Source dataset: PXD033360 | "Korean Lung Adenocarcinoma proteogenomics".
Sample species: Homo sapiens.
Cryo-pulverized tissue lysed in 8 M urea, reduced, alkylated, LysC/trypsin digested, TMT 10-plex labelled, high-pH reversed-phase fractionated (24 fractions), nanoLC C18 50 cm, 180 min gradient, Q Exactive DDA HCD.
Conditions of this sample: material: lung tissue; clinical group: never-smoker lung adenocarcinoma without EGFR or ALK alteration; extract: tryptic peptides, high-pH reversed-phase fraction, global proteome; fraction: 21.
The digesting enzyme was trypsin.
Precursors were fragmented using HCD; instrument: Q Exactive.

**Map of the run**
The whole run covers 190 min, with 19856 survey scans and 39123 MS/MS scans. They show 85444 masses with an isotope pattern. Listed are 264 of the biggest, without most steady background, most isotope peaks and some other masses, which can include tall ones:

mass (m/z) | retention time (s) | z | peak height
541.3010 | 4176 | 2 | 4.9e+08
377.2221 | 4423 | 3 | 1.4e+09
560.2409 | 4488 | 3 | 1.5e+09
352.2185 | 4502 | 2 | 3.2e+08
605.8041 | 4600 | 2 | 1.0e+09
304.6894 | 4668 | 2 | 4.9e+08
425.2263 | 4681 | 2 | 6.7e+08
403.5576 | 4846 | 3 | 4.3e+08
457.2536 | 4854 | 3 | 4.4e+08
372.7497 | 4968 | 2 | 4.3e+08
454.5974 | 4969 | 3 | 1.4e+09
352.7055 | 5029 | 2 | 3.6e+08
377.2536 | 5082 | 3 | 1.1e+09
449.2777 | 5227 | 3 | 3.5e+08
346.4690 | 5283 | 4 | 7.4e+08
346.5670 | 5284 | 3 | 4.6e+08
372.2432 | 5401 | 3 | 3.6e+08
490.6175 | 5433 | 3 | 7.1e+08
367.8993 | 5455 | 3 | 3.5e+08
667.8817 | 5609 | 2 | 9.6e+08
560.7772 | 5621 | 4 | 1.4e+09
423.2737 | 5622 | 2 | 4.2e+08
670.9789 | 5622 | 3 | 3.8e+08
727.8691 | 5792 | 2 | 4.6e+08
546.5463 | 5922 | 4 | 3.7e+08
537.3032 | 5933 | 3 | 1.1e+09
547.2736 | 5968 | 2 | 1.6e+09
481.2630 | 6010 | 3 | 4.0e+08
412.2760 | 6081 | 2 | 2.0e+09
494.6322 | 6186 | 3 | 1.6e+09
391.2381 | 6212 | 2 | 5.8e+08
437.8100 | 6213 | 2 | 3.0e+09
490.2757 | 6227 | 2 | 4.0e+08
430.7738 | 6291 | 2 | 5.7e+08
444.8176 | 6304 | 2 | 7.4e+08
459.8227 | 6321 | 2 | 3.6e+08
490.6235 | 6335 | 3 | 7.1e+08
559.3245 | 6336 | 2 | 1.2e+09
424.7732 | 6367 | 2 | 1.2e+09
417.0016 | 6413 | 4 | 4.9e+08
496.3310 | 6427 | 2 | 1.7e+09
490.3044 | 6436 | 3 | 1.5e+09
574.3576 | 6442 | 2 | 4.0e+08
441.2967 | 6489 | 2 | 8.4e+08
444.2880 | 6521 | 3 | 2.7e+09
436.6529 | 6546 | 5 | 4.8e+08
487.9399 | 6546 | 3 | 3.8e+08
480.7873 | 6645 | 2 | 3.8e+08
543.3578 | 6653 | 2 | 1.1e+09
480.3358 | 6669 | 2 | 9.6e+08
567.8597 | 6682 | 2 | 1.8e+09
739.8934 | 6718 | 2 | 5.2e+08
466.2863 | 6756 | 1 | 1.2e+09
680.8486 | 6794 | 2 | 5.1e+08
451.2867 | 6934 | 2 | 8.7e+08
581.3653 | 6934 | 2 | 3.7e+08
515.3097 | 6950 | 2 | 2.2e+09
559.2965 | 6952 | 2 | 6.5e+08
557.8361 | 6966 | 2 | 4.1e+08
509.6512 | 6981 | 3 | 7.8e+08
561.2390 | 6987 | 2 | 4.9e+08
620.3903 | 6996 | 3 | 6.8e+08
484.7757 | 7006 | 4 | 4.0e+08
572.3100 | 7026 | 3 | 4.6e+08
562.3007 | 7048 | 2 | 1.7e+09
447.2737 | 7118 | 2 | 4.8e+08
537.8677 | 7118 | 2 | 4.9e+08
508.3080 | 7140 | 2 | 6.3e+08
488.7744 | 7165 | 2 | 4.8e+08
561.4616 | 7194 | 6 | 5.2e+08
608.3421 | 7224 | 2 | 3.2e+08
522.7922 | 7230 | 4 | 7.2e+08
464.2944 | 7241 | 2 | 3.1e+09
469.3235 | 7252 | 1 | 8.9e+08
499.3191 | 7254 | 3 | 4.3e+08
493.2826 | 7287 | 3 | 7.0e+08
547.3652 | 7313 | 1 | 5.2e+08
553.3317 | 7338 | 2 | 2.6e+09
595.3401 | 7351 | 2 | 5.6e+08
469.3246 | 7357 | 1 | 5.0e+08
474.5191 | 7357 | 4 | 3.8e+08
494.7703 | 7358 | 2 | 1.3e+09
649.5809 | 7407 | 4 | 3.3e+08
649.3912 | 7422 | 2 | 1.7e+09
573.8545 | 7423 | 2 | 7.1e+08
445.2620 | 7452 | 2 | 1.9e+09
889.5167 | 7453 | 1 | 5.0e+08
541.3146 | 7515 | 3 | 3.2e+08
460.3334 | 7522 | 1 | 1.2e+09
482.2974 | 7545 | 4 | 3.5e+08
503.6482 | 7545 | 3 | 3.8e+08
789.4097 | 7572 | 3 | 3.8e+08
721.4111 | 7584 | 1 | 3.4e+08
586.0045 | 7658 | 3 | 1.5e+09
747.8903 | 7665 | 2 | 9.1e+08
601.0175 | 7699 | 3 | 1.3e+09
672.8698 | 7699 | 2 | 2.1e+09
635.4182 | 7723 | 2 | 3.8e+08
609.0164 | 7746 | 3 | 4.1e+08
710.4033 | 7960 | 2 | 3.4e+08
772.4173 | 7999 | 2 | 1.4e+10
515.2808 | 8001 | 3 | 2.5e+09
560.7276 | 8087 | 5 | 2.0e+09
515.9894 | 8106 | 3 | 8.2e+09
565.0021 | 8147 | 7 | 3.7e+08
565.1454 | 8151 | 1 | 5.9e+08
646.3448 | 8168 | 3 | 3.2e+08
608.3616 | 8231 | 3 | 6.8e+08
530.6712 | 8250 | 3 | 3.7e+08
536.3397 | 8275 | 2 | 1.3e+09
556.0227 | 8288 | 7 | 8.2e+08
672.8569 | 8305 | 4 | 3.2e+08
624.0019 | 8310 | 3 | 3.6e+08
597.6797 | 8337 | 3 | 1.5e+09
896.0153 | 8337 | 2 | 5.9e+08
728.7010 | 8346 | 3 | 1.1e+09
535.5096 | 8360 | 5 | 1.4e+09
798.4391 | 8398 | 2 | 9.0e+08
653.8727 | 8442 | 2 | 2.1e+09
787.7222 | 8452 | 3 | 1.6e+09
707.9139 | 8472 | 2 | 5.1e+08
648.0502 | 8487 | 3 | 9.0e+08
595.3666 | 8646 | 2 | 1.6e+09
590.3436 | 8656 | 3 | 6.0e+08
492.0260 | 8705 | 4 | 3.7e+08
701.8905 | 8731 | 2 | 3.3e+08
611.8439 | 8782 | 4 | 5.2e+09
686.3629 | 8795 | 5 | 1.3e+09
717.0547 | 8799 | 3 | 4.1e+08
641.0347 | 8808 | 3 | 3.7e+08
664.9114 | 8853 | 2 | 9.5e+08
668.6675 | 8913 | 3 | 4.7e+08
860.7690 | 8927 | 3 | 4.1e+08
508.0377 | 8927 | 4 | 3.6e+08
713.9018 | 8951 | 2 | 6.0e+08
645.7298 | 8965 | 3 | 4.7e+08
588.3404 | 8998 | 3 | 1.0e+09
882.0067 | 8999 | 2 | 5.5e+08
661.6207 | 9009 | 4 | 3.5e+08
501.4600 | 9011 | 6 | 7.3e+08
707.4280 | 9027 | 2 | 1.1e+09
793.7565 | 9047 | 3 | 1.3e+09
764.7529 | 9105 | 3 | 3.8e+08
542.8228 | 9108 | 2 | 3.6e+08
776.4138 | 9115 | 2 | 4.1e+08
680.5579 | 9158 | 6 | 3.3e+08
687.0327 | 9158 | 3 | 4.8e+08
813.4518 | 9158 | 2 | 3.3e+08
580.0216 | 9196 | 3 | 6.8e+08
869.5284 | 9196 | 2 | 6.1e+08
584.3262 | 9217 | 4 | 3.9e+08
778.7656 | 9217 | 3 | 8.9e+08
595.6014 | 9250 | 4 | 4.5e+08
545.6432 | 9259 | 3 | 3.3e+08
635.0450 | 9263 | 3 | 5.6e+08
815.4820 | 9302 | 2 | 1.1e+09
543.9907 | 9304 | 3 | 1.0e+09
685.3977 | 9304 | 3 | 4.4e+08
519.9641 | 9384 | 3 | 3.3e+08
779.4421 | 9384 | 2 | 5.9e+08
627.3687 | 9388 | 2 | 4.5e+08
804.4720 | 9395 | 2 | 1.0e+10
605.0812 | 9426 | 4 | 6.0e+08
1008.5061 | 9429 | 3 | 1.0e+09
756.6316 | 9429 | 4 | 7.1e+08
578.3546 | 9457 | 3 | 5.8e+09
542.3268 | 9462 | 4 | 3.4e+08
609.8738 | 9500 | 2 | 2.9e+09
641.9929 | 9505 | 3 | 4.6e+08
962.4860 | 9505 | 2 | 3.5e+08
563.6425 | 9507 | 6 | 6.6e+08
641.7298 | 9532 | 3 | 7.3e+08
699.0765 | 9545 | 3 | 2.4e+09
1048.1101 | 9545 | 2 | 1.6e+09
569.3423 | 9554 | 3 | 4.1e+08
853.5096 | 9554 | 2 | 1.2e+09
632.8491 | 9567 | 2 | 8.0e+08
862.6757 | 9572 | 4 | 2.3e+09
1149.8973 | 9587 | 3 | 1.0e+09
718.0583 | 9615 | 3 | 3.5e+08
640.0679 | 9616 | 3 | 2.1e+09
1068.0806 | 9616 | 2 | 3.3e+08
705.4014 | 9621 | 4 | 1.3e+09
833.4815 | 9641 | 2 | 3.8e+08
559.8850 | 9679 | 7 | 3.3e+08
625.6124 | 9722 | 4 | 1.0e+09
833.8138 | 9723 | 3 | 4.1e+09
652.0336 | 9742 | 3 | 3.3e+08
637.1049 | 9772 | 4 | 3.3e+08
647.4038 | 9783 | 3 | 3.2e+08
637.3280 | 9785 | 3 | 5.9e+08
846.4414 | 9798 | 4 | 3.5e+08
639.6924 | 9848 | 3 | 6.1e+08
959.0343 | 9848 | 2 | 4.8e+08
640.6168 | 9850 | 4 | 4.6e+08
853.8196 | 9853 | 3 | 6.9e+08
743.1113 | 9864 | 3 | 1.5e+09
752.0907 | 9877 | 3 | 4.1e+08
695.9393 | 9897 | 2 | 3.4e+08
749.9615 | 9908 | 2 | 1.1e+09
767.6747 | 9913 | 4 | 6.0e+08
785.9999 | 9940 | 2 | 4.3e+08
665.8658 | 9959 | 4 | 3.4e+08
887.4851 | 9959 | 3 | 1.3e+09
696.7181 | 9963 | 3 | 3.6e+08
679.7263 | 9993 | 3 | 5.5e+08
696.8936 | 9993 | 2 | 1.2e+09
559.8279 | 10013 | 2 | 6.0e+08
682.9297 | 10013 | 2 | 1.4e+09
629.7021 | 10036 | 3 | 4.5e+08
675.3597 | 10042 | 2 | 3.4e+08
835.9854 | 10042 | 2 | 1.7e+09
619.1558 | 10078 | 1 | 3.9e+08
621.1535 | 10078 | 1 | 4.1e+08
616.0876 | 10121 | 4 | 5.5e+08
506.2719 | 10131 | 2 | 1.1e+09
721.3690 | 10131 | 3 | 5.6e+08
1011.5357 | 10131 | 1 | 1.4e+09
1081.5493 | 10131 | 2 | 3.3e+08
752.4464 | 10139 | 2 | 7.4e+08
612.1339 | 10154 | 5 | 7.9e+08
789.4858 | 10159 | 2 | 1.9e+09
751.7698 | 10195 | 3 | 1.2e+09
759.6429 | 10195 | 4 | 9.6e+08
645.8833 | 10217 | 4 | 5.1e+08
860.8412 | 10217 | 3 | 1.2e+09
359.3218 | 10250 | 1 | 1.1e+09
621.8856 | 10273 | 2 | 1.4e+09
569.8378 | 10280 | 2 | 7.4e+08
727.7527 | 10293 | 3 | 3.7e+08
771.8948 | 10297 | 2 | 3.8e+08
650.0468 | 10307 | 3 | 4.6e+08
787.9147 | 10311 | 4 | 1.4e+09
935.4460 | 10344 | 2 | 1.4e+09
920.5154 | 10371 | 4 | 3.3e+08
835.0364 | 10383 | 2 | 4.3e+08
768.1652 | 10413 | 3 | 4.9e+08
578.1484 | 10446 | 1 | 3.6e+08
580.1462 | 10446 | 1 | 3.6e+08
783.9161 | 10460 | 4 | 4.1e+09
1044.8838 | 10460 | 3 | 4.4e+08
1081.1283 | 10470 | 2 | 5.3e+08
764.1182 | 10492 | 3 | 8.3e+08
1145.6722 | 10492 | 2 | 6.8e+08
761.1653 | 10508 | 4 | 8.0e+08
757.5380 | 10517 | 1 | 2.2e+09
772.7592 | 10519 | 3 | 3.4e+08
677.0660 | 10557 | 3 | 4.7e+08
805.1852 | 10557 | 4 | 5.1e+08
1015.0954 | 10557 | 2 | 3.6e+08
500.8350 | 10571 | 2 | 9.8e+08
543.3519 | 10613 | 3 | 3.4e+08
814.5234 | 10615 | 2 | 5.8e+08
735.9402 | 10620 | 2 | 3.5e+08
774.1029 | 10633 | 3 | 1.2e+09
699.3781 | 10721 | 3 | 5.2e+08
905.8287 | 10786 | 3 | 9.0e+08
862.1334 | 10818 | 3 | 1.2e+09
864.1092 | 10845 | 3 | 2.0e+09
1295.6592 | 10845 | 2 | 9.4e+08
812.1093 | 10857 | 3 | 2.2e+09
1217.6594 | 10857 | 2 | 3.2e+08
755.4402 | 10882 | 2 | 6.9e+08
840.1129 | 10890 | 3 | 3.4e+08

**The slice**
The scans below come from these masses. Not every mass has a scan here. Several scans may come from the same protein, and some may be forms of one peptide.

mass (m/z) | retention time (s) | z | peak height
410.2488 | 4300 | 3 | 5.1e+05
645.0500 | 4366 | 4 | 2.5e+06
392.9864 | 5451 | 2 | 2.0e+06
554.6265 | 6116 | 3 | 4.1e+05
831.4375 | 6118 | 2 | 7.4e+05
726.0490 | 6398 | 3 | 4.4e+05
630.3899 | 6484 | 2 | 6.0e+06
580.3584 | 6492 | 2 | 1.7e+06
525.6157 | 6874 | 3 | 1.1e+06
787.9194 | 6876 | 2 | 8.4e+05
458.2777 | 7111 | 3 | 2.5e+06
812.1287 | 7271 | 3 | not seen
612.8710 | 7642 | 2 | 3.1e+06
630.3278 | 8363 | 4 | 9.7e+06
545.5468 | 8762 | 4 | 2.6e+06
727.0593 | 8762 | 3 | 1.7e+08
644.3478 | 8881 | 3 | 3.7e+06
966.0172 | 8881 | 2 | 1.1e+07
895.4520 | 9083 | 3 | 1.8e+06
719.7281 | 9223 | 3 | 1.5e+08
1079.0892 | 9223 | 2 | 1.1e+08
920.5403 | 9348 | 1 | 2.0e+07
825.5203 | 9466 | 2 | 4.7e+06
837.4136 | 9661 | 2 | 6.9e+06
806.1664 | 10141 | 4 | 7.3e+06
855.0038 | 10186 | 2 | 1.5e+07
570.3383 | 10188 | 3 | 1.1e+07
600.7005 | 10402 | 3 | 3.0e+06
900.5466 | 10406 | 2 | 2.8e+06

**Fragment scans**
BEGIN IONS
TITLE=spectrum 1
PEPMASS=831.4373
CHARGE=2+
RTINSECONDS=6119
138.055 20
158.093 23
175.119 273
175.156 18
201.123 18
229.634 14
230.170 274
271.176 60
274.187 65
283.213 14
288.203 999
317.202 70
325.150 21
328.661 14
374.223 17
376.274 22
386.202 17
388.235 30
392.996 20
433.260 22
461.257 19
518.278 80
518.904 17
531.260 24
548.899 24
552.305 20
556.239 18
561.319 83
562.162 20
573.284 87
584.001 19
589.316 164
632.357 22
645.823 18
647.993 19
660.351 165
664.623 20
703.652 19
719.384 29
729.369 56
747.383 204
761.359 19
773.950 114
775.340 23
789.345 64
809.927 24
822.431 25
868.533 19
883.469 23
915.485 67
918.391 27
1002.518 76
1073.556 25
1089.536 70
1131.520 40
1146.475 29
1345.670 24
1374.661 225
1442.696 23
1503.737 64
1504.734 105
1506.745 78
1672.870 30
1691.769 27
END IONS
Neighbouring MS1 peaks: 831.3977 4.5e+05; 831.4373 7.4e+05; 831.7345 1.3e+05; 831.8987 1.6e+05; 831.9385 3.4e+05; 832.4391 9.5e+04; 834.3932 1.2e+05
Candidate: [+229.1629]-SGSGAASPTGSAVDIR
Match probability: 99%
Other candidates: -
Fragment ions:
158.093	y1-NH3
175.119	y1
230.170	tag ion
271.176	y2-NH3
288.203	y2
317.202	b1
374.223	b2
386.202	y3-NH3
433.260	a3
461.257	b3
518.278	b4
561.319	a5
589.316	b5
632.357	a6
660.351	b6
719.384	a7
729.369	b7-H2O
747.383	b7
822.431	prec-H2O²⁺
915.485	y9
1073.556	y11
1089.536	b11
1345.670	y15
1374.661	b14

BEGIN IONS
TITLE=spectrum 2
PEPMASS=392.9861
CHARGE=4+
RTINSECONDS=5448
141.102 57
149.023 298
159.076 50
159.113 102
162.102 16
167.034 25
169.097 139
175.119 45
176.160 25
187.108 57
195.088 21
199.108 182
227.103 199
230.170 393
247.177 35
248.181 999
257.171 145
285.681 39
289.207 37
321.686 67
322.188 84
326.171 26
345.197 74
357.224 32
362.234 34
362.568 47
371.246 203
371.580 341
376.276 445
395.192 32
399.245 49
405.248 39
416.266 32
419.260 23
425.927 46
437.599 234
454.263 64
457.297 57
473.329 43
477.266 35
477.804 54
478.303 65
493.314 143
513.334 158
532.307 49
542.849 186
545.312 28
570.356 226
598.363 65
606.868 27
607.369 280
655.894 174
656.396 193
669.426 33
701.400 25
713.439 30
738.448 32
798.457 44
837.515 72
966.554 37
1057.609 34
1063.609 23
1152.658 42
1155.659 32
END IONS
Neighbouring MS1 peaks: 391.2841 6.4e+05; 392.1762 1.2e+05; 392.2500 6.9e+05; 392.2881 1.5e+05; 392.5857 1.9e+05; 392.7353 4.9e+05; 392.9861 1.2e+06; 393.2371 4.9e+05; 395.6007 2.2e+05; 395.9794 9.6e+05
Candidate: [+229.1629]-VSAPEVSVGHK[+229.1629] with an M+1 precursor
Match probability: 99%
Other candidates: -
Fragment ions:
230.170	tag ion
257.171	y2²⁺
285.681	y3²⁺
376.276	y1
419.260	y6-H2O²⁺
513.334	y2
532.307	y8-H2O²⁺
570.356	y3
669.426	y4
738.448	y5-H2O
837.515	y6-H2O
966.554	y7-H2O
1063.609	y8-H2O
1152.658	y9

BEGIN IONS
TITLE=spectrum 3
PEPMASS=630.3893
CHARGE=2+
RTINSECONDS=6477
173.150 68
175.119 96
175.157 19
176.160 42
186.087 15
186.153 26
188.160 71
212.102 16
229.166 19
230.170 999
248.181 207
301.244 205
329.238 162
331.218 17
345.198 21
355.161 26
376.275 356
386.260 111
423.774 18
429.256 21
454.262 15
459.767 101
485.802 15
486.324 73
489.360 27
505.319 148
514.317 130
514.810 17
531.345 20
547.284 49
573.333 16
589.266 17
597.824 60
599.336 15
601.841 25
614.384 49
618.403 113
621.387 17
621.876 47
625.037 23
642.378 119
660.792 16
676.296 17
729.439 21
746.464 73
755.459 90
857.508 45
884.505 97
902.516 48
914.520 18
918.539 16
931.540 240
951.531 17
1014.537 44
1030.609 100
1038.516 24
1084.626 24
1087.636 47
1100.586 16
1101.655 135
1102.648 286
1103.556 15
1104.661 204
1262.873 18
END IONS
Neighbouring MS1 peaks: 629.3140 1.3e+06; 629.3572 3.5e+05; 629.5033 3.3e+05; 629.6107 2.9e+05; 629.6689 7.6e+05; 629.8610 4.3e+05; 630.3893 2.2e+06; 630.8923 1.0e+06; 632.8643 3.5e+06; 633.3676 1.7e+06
Candidate: [+229.1629]-VGQQLEK[+229.1629]
Match probability: 99%
Other candidates: -
Fragment ions:
230.170	tag ion
301.244	a1
329.238	b1
376.275	y1
386.260	b2
486.324	a3
505.319	y2
514.317	b3
614.384	a4
618.403	y3
621.387	prec-H2O²⁺
621.876	prec-NH3²⁺
642.378	b4
729.439	y4-NH3
746.464	y4
755.459	b5
884.505	b6
914.520	y6-NH3
931.540	y6

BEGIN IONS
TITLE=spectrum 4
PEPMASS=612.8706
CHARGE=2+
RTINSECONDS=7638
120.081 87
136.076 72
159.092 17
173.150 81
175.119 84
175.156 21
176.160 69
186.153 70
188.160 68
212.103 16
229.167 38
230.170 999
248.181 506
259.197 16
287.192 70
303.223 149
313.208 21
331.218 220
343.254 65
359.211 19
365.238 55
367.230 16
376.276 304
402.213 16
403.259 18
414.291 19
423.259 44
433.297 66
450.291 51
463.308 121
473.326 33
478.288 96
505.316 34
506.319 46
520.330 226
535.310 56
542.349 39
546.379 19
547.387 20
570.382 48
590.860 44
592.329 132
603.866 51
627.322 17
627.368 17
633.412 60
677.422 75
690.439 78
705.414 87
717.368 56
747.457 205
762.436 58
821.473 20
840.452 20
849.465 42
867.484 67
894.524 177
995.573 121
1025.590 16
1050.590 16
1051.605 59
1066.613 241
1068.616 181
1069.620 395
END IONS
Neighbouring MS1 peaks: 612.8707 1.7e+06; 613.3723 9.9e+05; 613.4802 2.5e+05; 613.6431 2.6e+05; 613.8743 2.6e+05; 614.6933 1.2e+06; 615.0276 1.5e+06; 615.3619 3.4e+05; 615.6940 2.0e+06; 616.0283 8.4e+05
Candidate: [+229.1629]-TFGGLGSK[+229.1629]
Match probability: 99%
Other candidates: -
Fragment ions:
120.081	Imm-F
230.170	tag ion
303.223	a1
331.218	b1
376.276	y1
450.291	a2
463.308	y2
478.288	b2
520.330	y3
535.310	b3
592.329	b4
603.866	prec-H2O²⁺
633.412	y4
677.422	a5
690.439	y5
705.414	b5
747.457	y6
762.436	b6
821.473	a7
849.465	b7
894.524	y7

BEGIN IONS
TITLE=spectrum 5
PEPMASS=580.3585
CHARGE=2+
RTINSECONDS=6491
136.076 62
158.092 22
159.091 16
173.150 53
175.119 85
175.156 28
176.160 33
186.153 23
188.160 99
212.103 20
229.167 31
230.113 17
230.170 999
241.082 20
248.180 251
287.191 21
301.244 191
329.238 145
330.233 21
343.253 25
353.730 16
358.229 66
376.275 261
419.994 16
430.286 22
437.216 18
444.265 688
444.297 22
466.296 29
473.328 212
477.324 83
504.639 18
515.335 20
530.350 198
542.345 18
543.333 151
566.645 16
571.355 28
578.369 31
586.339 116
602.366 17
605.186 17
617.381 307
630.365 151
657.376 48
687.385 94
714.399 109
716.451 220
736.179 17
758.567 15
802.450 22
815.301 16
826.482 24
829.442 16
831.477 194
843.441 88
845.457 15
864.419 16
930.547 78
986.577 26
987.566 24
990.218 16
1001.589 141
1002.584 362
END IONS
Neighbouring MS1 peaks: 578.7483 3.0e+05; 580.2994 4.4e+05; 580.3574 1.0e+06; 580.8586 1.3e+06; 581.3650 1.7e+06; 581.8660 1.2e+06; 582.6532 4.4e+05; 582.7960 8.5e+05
Candidate: [+229.1629]-VDVSGPK[+229.1629]
Match probability: 99%
Other candidates: -
Fragment ions:
230.170	tag ion
301.244	a1
329.238	b1
376.275	y1
444.265	b2
473.328	y2
515.335	a3
530.350	y3
543.333	b3
571.355	prec-H2O²⁺
602.366	a4
617.381	y4
630.365	b4
687.385	b5
716.451	y5
831.477	y6

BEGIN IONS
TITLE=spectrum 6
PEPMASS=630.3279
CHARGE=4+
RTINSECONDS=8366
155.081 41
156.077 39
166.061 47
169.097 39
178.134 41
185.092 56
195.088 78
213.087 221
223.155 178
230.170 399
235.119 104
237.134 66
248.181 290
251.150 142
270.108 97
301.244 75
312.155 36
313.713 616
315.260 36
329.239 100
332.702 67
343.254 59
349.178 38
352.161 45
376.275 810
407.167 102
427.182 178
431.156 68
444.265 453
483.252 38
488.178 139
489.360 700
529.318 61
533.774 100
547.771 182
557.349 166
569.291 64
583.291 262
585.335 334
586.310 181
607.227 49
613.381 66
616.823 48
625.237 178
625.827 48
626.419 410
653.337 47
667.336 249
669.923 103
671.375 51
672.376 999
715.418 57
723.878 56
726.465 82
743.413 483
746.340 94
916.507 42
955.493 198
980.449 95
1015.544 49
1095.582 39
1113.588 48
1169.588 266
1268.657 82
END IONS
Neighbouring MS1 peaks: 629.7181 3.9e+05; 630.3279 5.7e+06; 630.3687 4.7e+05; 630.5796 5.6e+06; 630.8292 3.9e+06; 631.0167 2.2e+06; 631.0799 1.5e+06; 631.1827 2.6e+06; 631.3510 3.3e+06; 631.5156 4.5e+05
Candidate: [+229.1629]-VDIDAPDVDVHGPDW[+31.9898]HLK[+229.1629]
Match probability: 85%
Other candidates: -
Fragment ions:
155.081	internal-GP
169.097	internal-AP
185.092	internal-PD-CO
195.088	internal-HG
213.087	internal-PD
223.155	internal-HL-CO
230.170	tag ion
237.134	internal-VH
251.150	internal-HL
270.108	internal-GPD
301.244	a1
312.155	internal-PDV
313.713	y3²⁺
329.239	b1
352.161	internal-DVH
376.275	y1
407.167	internal-HGPD
427.182	internal-PDVD
431.156	internal-PDW[+31.9898]
444.265	b2
488.178	internal-GPDW[+31.9898]
489.360	y2
557.349	b3
616.823	y8-H2O²⁺
625.827	y8²⁺
626.419	y3
672.376	b4
715.418	a5
743.413	b5
955.493	b7
1095.582	y7-H2O
1113.588	y7
1169.588	b9
1268.657	b10

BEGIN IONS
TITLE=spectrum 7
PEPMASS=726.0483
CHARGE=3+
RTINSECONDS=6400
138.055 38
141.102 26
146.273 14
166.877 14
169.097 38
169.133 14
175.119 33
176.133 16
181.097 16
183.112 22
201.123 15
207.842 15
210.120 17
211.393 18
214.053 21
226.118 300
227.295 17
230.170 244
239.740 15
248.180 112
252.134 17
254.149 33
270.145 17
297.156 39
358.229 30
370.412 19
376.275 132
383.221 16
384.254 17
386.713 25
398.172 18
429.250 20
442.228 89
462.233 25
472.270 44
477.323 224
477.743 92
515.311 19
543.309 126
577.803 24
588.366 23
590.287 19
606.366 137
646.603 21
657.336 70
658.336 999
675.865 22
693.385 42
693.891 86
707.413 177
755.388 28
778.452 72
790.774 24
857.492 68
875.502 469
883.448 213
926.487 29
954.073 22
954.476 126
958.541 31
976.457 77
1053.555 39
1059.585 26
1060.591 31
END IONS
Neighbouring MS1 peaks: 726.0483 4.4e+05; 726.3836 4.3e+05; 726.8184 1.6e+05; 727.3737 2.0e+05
Candidate: [+229.1629]-QNADPQAVTM[+15.9949]PATETK[+229.1629]
Match probability: 99%
Other candidates: -
Fragment ions:
141.102	internal-PA-CO
169.097	internal-PA
183.112	internal-VT-H2O
201.123	internal-VT
226.118	internal-PQ
230.170	tag ion
252.134	internal-PAT-H2O
270.145	internal-PAT
297.156	internal-PQA
358.229	b1
376.275	y1
429.250	y6-H2O²⁺
472.270	b2
477.323	y2
515.311	a3
543.309	b3
606.366	y3
658.336	b4
707.413	y4
755.388	b5
778.452	y5
857.492	y6-H2O
875.502	y6
883.448	b6
926.487	a7
954.476	b7
958.541	y7-CH4SO
1053.555	b8
1059.585	y8-CH4SO
1060.591	y8-CH4SO+i

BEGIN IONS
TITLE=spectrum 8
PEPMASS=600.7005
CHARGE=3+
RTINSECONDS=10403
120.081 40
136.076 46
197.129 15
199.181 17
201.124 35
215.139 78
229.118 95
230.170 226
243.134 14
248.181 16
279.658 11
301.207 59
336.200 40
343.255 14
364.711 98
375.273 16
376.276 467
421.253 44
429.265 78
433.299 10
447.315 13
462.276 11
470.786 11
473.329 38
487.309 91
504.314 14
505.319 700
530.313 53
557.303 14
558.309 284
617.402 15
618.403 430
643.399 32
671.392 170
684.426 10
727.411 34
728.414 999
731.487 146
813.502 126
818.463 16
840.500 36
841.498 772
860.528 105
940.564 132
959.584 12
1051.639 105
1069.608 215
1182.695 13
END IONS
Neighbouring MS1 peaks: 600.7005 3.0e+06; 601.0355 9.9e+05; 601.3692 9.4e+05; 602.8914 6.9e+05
Candidate: [+229.1629]-AQELGLVELLEK[+229.1629]
Match probability: 99%
Other candidates: -
Fragment ions:
201.124	internal-VE-CO
215.139	internal-EL-CO
229.118	internal-VE
230.170	tag ion
243.134	internal-EL
301.207	b1
376.276	y1
429.265	b2
487.309	y2-H2O
505.319	y2
530.313	a3
558.309	b3
618.403	y3
643.399	a4
671.392	b4
728.414	b5
731.487	y4
813.502	a6
841.498	b6
860.528	y5
940.564	b7
1069.608	b8
1182.695	b9

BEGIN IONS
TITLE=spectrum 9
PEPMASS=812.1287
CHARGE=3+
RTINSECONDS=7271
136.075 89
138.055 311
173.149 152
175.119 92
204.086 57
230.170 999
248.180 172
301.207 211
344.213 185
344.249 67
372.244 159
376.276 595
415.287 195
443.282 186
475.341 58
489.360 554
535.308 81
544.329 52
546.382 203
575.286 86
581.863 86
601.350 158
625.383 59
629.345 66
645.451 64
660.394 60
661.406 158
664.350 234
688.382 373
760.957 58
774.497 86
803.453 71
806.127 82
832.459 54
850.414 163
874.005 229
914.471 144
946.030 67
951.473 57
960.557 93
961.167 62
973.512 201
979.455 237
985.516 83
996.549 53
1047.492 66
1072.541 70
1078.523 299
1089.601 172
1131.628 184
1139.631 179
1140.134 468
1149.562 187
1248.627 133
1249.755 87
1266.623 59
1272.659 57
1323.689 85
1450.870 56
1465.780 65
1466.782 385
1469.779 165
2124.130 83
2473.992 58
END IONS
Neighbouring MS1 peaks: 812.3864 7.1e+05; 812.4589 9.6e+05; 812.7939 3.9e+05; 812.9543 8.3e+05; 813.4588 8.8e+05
Candidate: [+229.1629]-GGVTGSPEASISGSK[+229.1629]GDLK[+229.1629]
Match probability: 99%
Other candidates: -
Fragment ions:
230.170	tag ion
344.213	b2
376.276	y1
415.287	a3
443.282	b3
489.360	y2
544.329	b4
581.863	y7²⁺
601.350	b5
625.383	y8²⁺
661.406	y4
688.382	b6
760.957	y11²⁺
806.127	prec-H2O³⁺
874.005	y13²⁺
914.471	b8
946.030	y15²⁺
973.512	b17²⁺
985.516	b9
996.549	y16²⁺
1072.541	b10
1249.755	y8
1272.659	b12

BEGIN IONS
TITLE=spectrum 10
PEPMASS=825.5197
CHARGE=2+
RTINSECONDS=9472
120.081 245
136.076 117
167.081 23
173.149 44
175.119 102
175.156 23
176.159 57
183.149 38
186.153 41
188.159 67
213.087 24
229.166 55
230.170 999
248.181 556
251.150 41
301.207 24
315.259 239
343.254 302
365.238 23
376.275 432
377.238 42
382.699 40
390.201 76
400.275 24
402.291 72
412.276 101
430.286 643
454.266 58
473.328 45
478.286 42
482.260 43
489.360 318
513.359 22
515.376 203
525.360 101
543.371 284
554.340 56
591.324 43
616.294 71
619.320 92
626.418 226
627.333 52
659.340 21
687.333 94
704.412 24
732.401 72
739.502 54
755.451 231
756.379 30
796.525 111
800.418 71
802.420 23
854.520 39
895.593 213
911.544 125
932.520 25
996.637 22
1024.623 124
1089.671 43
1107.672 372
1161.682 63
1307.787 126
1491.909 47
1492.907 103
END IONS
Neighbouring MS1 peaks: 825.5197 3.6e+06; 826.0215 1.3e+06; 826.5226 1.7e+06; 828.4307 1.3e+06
Candidate: [+229.1629]-ISIPDVGLHLK[+229.1629]
Match probability: 99%
Other candidates: -
Fragment ions:
213.087	internal-PD
230.170	tag ion
251.150	internal-LH
315.259	a1
343.254	b1
376.275	y1
402.291	a2
412.276	b2-H2O
430.286	b2
482.260	internal-PDVGL
489.360	y2
515.376	a3
525.360	b3-H2O
543.371	b3
554.340	y8²⁺
619.320	internal-PDVGLH
626.418	y3
739.502	y4
755.451	b5
796.525	y5
854.520	b6
895.593	y6
911.544	b7
1024.623	b8
1089.671	y8-H2O
1107.672	y8
1161.682	b9
1307.787	y10

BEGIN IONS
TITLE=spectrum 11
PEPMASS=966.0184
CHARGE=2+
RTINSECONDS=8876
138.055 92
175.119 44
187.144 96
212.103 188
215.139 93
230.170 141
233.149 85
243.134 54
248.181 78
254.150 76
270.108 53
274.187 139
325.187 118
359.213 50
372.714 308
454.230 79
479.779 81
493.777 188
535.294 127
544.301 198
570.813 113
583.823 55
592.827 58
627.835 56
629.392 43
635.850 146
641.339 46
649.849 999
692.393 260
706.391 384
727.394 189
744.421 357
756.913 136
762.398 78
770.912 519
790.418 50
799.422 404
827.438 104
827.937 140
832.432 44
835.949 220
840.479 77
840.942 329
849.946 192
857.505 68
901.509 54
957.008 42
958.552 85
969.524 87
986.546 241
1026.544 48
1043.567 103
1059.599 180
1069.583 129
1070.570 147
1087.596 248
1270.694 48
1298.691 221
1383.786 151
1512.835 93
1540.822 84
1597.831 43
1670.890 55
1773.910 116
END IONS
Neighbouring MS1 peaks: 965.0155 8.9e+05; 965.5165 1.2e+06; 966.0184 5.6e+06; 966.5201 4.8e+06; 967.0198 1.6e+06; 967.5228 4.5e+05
Candidate: [+229.1629]-GSRVDIETPNLEGTLT
Match probability: 99%
Other candidates: -
Fragment ions:
212.103	internal-PN
215.139	y2-H2O
230.170	tag ion
233.149	y2
243.134	internal-IE
325.187	internal-PNL
454.230	internal-PNLE
535.294	b8-H2O²⁺
544.301	b8²⁺
583.823	b9-H2O²⁺
592.827	b9²⁺
629.392	b4
641.339	b10-NH3²⁺
649.849	b10²⁺
706.391	b11²⁺
727.394	b5-NH3
744.421	b5
762.398	b12-NH3²⁺
770.912	b12²⁺
790.418	b13-H2O²⁺
799.422	b13²⁺
840.479	b6-NH3
840.942	b14-H2O²⁺
849.946	b14²⁺
857.505	b6
957.008	prec-H2O²⁺
958.552	a7
969.524	b7-NH3
986.546	b7
1059.599	a8
1069.583	b8-H2O
1070.570	b8-NH3
1087.596	b8
1270.694	a10
1298.691	b10
1540.822	b12
1597.831	b13

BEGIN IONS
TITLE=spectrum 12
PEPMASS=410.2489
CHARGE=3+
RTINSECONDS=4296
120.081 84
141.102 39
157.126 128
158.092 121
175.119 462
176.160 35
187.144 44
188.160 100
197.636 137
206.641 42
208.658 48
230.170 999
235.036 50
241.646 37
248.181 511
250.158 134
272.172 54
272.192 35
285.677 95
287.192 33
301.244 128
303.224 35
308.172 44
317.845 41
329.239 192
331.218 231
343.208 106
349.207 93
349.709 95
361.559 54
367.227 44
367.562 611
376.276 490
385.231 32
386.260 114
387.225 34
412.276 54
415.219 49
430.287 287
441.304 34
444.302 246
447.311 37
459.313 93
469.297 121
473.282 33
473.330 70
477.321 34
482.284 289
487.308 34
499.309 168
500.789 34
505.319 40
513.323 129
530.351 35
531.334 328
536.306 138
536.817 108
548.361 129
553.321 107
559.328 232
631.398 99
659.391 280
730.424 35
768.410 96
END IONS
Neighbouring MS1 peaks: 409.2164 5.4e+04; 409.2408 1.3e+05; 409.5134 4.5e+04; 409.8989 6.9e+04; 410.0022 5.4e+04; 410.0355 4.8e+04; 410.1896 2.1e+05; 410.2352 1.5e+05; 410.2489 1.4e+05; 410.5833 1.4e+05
Candidate: [+229.1629]-TISQAPARR
Match probability: 99%
Other candidates: -
Fragment ions:
158.092	y1-NH3
175.119	y1
230.170	tag ion
241.646	y4-NH3²⁺
250.158	y4²⁺
285.677	y5²⁺
303.224	a1
331.218	b1
349.709	y6²⁺
385.231	y3-NH3
444.302	b2
482.284	y4-NH3
499.309	y4
513.323	b3-H2O
531.334	b3
553.321	y5-NH3
631.398	a4
659.391	b4
730.424	b5
768.410	y7-NH3

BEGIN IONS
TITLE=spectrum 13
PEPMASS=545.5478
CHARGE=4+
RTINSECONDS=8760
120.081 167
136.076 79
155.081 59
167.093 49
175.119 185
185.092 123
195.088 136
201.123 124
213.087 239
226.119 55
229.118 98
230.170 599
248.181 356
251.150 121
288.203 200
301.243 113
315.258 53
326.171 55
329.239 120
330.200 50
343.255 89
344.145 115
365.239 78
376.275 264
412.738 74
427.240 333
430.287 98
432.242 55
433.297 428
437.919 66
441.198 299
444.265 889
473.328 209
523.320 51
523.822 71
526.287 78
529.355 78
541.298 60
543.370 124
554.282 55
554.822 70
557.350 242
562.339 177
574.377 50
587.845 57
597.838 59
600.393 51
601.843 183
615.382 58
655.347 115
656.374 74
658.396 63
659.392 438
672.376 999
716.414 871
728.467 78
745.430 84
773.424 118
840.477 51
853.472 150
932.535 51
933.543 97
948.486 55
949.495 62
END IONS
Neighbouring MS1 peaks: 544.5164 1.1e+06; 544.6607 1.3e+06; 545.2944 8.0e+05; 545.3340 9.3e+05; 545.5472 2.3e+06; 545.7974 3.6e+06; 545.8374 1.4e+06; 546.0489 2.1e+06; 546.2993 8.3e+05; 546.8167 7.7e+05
Candidate: [+229.1629]-VDIDTPDIDIHGPEGK[+229.1629]
Match probability: 99%
Other candidates: -
Fragment ions:
155.081	internal-GP
167.093	internal-HG-CO
185.092	internal-PD-CO
195.088	internal-HG
201.123	internal-DI-CO
213.087	internal-PD
229.118	internal-DI
230.170	tag ion
251.150	internal-IH
301.243	a1
326.171	internal-PDI
329.239	b1
330.200	y4²⁺
344.145	internal-DID
376.275	y1
427.240	y6²⁺
433.297	y2
441.198	internal-PDID
444.265	b2
529.355	a3
541.298	y8²⁺
554.282	internal-PDIDI
557.350	b3
562.339	y3
597.838	y9²⁺
655.347	y10²⁺
659.392	y4
672.376	b4
716.414	y5
745.430	a5
773.424	b5
853.472	y6

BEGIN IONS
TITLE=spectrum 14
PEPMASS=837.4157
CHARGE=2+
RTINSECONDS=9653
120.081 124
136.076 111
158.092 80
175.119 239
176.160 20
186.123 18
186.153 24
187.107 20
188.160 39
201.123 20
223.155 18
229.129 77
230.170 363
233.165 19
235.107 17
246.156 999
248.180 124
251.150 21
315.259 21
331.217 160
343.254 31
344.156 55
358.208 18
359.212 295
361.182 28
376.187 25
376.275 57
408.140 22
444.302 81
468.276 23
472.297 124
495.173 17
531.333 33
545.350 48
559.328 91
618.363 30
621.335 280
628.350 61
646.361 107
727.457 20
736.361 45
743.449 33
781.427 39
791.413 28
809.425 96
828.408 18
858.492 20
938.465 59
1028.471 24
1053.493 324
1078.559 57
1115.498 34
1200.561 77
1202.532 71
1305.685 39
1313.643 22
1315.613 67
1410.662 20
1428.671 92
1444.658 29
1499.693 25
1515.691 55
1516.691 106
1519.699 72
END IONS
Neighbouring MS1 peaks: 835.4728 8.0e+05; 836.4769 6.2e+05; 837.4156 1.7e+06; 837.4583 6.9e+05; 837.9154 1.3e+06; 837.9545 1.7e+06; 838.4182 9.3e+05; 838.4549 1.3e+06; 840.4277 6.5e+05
Candidate: [+229.1629]-ELSSYEDFLDAR
Match probability: 99%
Other candidates: -
Fragment ions:
120.081	Imm-F
136.076	Imm-Y
158.092	y1-NH3
175.119	y1
201.123	internal-LS
229.129	y2-NH3
230.170	tag ion
246.156	y2
331.217	a1
344.156	y3-NH3
359.212	b1
361.182	y3
376.187	internal-DFL
408.140	internal-YED
444.302	a2
472.297	b2
495.173	internal-SYED
531.333	a3
559.328	b3
618.363	a4
621.335	y5
628.350	b4-H2O
646.361	b4
736.361	y6
781.427	a5
791.413	b5-H2O
809.425	b5
828.408	prec-H2O²⁺
938.465	b6
1028.471	y8
1053.493	b7
1115.498	y9
1200.561	b8
1202.532	y10
1313.643	b9
1315.613	y11
1410.662	b10-H2O
1428.671	b10

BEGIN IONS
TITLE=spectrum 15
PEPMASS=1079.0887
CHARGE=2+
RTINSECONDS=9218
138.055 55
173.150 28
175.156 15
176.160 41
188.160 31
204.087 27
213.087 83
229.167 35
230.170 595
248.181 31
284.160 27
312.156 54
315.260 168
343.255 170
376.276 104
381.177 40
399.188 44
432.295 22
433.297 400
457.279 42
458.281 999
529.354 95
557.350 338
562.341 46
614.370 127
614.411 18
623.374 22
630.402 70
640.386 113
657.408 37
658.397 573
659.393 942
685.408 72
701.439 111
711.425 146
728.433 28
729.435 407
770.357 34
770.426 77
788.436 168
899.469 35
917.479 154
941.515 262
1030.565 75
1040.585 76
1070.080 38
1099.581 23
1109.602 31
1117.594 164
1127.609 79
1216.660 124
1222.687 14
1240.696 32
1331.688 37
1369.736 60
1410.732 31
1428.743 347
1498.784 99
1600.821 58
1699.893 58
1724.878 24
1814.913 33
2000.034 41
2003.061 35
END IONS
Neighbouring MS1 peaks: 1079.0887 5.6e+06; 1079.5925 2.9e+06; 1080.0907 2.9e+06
Candidate: [+229.1629]-IDVTAPDVSIEEPEGK[+229.1629]
Match probability: 99%
Other candidates: -
Fragment ions:
213.087	internal-PD
230.170	tag ion
312.156	internal-PDV
315.260	a1
343.255	b1
376.276	y1
399.188	internal-PDVS
433.297	y2
458.281	b2
529.354	a3
557.350	b3
562.341	y3
630.402	a4
640.386	b4-H2O
658.397	b4
659.393	y4
701.439	a5
711.425	b5-H2O
729.435	b5
770.426	y5-H2O
788.436	y5
899.469	y6-H2O
917.479	y6
941.515	b7
1030.565	y7
1040.585	b8
1070.080	prec-H2O²⁺
1099.581	y8-H2O
1109.602	b9-H2O
1117.594	y8
1127.609	b9
1216.660	y9
1222.687	b10-H2O
1240.696	b10
1331.688	y10
1369.736	b11
1410.732	y11-H2O
1428.743	y11
1498.784	b12
1600.821	y13
1699.893	y14
1724.878	b14
1814.913	y15

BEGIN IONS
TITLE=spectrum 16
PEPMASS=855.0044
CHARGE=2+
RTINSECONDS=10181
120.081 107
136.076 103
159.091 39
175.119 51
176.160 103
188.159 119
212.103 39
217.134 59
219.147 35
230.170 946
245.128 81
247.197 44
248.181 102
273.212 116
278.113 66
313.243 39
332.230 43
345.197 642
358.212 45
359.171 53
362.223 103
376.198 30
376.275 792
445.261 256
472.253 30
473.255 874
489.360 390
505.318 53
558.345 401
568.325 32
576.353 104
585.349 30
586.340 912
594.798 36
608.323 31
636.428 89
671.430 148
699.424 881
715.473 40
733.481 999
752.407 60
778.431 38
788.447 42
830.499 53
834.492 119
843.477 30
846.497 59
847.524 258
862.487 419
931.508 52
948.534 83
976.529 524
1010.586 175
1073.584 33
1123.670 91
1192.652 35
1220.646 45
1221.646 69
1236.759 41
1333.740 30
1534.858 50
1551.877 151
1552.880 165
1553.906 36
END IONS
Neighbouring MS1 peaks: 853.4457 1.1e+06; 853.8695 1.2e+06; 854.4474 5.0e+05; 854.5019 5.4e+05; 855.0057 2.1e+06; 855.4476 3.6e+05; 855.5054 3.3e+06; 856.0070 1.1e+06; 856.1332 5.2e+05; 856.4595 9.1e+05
Candidate: [+229.1629]-DQLLYNPFLK[+229.1629]
Match probability: 99%
Other candidates: -
Fragment ions:
120.081	Imm-F
136.076	Imm-Y
212.103	internal-NP
217.134	internal-PF-CO
230.170	tag ion
245.128	internal-PF
278.113	internal-YN
345.197	b1
358.212	internal-PFL
359.171	internal-NPF
376.275	y1
445.261	a2
472.253	internal-NPFL
473.255	b2
489.360	y2
558.345	a3
568.325	b3-H2O
586.340	b3
636.428	y3
671.430	a4
699.424	b4
715.473	y4-H2O
733.481	y4
830.499	y5-NH3
834.492	a5
846.497	prec-NH3²⁺
847.524	y5
862.487	b5
948.534	a6
976.529	b6
1010.586	y6
1073.584	b7
1123.670	y7
1192.652	a8
1220.646	b8
1236.759	y8
1333.740	b9

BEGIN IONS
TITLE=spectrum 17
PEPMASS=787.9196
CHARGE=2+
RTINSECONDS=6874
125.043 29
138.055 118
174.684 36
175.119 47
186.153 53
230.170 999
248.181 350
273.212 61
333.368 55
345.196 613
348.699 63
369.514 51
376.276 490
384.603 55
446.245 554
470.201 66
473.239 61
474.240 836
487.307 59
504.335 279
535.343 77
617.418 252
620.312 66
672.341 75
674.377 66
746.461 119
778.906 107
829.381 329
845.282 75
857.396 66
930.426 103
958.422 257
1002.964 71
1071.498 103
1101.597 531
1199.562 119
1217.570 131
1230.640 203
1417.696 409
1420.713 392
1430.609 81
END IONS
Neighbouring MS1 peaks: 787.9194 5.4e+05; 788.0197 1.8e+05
Candidate: [+229.1629]-DEPEEELQK[+229.1629]
Match probability: 99%
Other candidates: -
Fragment ions:
230.170	tag ion
345.196	b1
376.276	y1
446.245	a2
474.240	b2
487.307	y2-NH3
504.335	y2
617.418	y3
746.461	y4
829.381	b5
930.426	a6
958.422	b6
1071.498	b7
1101.597	y7
1199.562	b8
1230.640	y8

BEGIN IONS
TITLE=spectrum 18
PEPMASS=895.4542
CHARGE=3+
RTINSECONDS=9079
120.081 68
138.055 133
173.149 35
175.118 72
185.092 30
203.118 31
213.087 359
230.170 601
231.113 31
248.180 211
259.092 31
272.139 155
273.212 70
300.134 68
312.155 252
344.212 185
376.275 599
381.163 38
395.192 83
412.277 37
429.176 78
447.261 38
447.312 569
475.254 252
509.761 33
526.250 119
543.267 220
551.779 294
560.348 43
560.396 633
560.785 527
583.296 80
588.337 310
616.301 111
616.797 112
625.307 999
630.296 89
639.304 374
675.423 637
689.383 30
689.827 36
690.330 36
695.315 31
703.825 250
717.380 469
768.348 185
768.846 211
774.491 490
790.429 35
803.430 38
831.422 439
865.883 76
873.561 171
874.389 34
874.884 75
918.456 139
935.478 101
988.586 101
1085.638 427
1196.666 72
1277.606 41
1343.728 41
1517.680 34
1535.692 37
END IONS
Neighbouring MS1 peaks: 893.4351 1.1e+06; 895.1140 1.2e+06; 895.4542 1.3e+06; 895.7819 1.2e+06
Candidate: [+229.1629]-NMIENSM[+15.9949]FEEEPDVVDLAK[+229.1629]
Match probability: 90%
Other candidates: -
Fragment ions:
120.081	Imm-F
185.092	internal-PD-CO
213.087	internal-PD
230.170	tag ion
259.092	internal-EE
312.155	internal-PDV
344.212	b1
376.275	y1
447.261	a2
447.312	y2
475.254	b2
526.250	internal-PDVVD
560.396	y3
588.337	b3
675.423	y4
689.383	a4
717.380	b4
774.491	y5
803.430	a5
831.422	b5
873.561	y6
918.456	b6
988.586	y7
1085.638	y8
1196.666	y9-H2O
1277.606	b9-CH4SO
1343.728	y10
1535.692	b11-CH4SO

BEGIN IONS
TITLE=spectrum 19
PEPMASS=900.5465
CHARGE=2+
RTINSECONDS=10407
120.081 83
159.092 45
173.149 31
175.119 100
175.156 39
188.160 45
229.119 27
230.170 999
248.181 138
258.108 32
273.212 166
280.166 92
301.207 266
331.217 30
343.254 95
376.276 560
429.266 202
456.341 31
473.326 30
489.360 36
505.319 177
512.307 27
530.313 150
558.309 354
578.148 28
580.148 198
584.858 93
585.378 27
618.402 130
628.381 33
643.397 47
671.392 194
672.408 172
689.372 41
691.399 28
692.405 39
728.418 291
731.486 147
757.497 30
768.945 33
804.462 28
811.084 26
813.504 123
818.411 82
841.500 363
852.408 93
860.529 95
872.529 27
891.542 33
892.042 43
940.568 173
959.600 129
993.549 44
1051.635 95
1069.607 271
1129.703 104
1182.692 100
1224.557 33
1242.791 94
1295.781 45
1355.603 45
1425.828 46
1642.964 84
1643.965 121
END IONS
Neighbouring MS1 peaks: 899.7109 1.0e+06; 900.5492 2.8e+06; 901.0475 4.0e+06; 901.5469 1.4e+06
The same neutral mass as scan 8, in a different charge state and at about the same time. Shared peaks include scan 8's b7, b8, b9, y1, y2, y3, y4 and y5.
Candidate: [+229.1629]-AQELGLVELLEK[+229.1629]
Match probability: 99%
Other candidates: -
Fragment ions:
229.119	internal-VE
230.170	tag ion
258.108	internal-QE
273.212	a1
301.207	b1
376.276	y1
429.266	b2
505.319	y2
530.313	a3
558.309	b3
618.402	y3
643.397	a4
671.392	b4
728.418	b5
731.486	y4
813.504	a6
841.500	b6
860.529	y5
891.542	prec-H2O²⁺
892.042	prec-NH3²⁺
940.568	b7
959.600	y6
1069.607	b8
1129.703	y8
1182.692	b9
1242.791	y9
1295.781	b10

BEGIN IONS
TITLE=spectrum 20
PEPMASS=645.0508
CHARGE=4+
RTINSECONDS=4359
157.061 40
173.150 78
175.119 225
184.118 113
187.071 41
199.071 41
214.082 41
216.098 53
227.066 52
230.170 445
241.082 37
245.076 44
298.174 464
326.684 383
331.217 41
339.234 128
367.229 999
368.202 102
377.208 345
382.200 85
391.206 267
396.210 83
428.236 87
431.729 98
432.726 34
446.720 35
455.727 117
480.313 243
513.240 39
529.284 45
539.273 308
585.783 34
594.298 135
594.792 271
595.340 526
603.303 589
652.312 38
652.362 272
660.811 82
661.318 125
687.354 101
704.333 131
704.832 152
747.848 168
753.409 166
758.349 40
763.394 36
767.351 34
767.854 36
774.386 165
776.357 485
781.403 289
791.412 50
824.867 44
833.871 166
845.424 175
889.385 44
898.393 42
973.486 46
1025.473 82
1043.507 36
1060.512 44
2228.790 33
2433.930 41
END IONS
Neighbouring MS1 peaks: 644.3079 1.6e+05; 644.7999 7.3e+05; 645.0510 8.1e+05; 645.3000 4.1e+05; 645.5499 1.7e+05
Candidate: [+229.1629]-HLDGEEDGSSDQSQASGTTGGRR with an M+1 precursor
Match probability: 99%
Other candidates: -
Fragment ions:
175.119	y1
184.118	b1²⁺
187.071	internal-GE
216.098	internal-QS
227.066	internal-ED-H2O
230.170	tag ion
245.076	internal-ED
298.174	b3²⁺
326.684	b4²⁺
331.217	y2
339.234	a1
367.229	b1
382.200	b5-H2O²⁺
391.206	b5²⁺
396.210	y8²⁺
428.236	y4-NH3
431.729	y9²⁺
446.720	b6-H2O²⁺
455.727	b6²⁺
480.313	b2
513.240	b7²⁺
529.284	y5-NH3
539.273	y11²⁺
594.298	y12-H2O²⁺
594.792	y12-NH3²⁺
595.340	b3
603.303	y12²⁺
652.362	b4
660.811	y13²⁺
661.318	y13²⁺+i
687.354	y7-NH3
704.333	y14²⁺
704.832	y14²⁺+i
747.848	y15²⁺
753.409	a5
763.394	b5-H2O
767.351	y16-H2O²⁺
767.854	y16-H2O²⁺+i
774.386	y8-NH3
776.357	y16²⁺
781.403	b5
791.412	y8
824.867	y17-H2O²⁺
833.871	y17²⁺
845.424	y9-NH3
889.385	y18-H2O²⁺
898.393	y18²⁺
973.486	y10-NH3
1025.473	b7
1060.512	y11-NH3

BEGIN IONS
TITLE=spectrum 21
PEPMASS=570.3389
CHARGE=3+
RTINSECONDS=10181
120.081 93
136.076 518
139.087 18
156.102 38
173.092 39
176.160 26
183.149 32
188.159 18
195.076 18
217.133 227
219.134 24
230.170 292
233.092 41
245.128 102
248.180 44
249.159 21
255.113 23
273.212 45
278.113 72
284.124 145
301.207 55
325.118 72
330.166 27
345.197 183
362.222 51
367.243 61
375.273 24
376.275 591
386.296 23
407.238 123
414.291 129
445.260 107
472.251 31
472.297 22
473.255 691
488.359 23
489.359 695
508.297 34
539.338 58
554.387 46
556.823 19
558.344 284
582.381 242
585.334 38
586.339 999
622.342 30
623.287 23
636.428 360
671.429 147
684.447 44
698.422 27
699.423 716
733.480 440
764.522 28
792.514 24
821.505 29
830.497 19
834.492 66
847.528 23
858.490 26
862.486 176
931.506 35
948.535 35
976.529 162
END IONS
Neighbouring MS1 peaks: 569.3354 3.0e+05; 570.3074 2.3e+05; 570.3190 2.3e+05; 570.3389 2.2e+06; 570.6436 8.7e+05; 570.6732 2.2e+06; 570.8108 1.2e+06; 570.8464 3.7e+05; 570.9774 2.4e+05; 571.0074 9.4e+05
The same neutral mass as scan 16, in a different charge state and at about the same time. Recurring here: that scan's b4, b5, b6, y1, y2, y3, y4 and y5.
Candidate: [+229.1629]-DQLLYNPFLK[+229.1629]
Match probability: 99%
Other candidates: -
Fragment ions:
120.081	Imm-F
136.076	Imm-Y
217.133	internal-PF-CO
230.170	tag ion
245.128	internal-PF
278.113	internal-YN
345.197	b1
367.243	y4²⁺
376.275	y1
445.260	a2
473.255	b2
489.359	y2
558.344	a3
586.339	b3
636.428	y3
671.429	a4
699.423	b4
733.480	y4
830.497	y5-NH3
834.492	a5
847.528	y5
862.486	b5
948.535	a6
976.529	b6

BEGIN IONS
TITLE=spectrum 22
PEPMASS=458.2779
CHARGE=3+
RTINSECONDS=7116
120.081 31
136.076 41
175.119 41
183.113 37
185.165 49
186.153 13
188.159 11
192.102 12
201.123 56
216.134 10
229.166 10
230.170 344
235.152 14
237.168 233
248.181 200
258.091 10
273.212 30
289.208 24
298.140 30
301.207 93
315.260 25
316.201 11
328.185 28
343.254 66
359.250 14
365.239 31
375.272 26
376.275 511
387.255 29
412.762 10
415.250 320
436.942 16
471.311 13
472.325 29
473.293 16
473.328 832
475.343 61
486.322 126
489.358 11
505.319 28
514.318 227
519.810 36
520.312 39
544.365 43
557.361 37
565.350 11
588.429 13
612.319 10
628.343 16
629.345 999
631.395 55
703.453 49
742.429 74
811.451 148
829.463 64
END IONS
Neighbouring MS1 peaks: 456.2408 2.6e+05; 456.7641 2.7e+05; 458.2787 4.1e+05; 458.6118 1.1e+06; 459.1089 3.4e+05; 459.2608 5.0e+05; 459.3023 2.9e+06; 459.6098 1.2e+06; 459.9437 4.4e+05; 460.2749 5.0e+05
Candidate: [+229.1629]-ANVDISAPK[+229.1629]
Match probability: 99%
Other candidates: -
Fragment ions:
183.113	internal-IS-H2O
201.123	internal-IS
230.170	tag ion
237.168	y2²⁺
273.212	a1
301.207	b1
316.201	y4²⁺
328.185	internal-VDI
359.250	y1-NH3
376.275	y1
387.255	a2
415.250	b2
473.328	y2
486.322	a3
514.318	b3
544.365	y3
612.319	b4-NH3
629.345	b4
631.395	y4
742.429	b5
811.451	b6-H2O
829.463	b6

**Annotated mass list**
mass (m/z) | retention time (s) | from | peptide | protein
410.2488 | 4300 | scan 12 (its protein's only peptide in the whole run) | [+229.1629]-TISQAPARR | ELAC2 (rests on one peptide)
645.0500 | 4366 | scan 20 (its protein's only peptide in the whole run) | [+229.1629]-HLDGEEDGSSDQSQASGTTGGRR with an M+1 precursor | MAGED2 (rests on one peptide)
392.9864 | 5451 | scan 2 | [+229.1629]-VSAPEVSVGHK[+229.1629] with an M+1 precursor | AHNAK
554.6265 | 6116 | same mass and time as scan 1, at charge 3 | [+229.1629]-SGSGAASPTGSAVDIR | AHNAK
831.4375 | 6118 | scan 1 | [+229.1629]-SGSGAASPTGSAVDIR | AHNAK
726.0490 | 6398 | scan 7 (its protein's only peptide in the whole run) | [+229.1629]-QNADPQAVTM[+15.9949]PATETK[+229.1629] | MAGED2 (rests on one peptide)
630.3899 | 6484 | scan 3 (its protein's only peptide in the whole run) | [+229.1629]-VGQQLEK[+229.1629] | SNX33 (rests on one peptide)
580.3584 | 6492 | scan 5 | [+229.1629]-VDVSGPK[+229.1629] | AHNAK
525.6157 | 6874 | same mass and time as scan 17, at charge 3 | [+229.1629]-DEPEEELQK[+229.1629] | TCOF1
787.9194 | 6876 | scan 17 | [+229.1629]-DEPEEELQK[+229.1629] | TCOF1
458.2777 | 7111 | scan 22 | [+229.1629]-ANVDISAPK[+229.1629] | AHNAK
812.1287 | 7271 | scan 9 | [+229.1629]-GGVTGSPEASISGSK[+229.1629]GDLK[+229.1629] | AHNAK
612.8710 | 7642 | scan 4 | [+229.1629]-TFGGLGSK[+229.1629] | AHNAK
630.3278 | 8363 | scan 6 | [+229.1629]-VDIDAPDVDVHGPDW[+31.9898]HLK[+229.1629] | AHNAK
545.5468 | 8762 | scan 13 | [+229.1629]-VDIDTPDIDIHGPEGK[+229.1629] | AHNAK
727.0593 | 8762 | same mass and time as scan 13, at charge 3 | [+229.1629]-VDIDTPDIDIHGPEGK[+229.1629] | AHNAK
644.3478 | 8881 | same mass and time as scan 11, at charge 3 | [+229.1629]-GSRVDIETPNLEGTLT | AHNAK
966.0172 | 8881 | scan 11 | [+229.1629]-GSRVDIETPNLEGTLT | AHNAK
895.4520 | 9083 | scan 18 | [+229.1629]-NMIENSM[+15.9949]FEEEPDVVDLAK[+229.1629] | LNPEP
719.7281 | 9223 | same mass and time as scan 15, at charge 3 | [+229.1629]-IDVTAPDVSIEEPEGK[+229.1629] | AHNAK
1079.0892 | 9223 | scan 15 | [+229.1629]-IDVTAPDVSIEEPEGK[+229.1629] | AHNAK
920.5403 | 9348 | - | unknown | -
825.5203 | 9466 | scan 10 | [+229.1629]-ISIPDVGLHLK[+229.1629] | AHNAK
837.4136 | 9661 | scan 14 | [+229.1629]-ELSSYEDFLDAR | LNPEP
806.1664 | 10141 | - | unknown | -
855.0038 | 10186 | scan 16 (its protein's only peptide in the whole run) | [+229.1629]-DQLLYNPFLK[+229.1629] | GALNT3 (rests on one peptide)
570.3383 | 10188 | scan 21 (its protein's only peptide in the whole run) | [+229.1629]-DQLLYNPFLK[+229.1629] | GALNT3 (rests on one peptide)
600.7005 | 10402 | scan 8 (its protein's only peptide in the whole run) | [+229.1629]-AQELGLVELLEK[+229.1629] | IQGAP3 (rests on one peptide)
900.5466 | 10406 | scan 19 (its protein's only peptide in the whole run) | [+229.1629]-AQELGLVELLEK[+229.1629] | IQGAP3 (rests on one peptide)

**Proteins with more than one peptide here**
- Scans 1, 2, 4, 5, 6, 9, 10, 11, 13, 15 and 22: 11 peptides of Neuroblast differentiation-associated protein AHNAK (AHNAK, Q09666). These scans cover residues 210-225, 331-341, 538-553, 731-748, 785-800, 1025-1033, 1411-1417, 1451-1461, 4096-4111, 5726-5744 and 5824-5831 of its 5890 residues.
- Scans 7 and 20: 2 peptides of Melanoma-associated antigen D2 (MAGED2, Q9UNF1). These scans cover residues 109-124 and 182-204 of its 606 residues.
- Scans 14 and 18: 2 peptides of Leucyl-cystinyl aminopeptidase (LNPEP, Q9UIQ6). These scans cover residues 14-32 and 504-515 of its 1025 residues.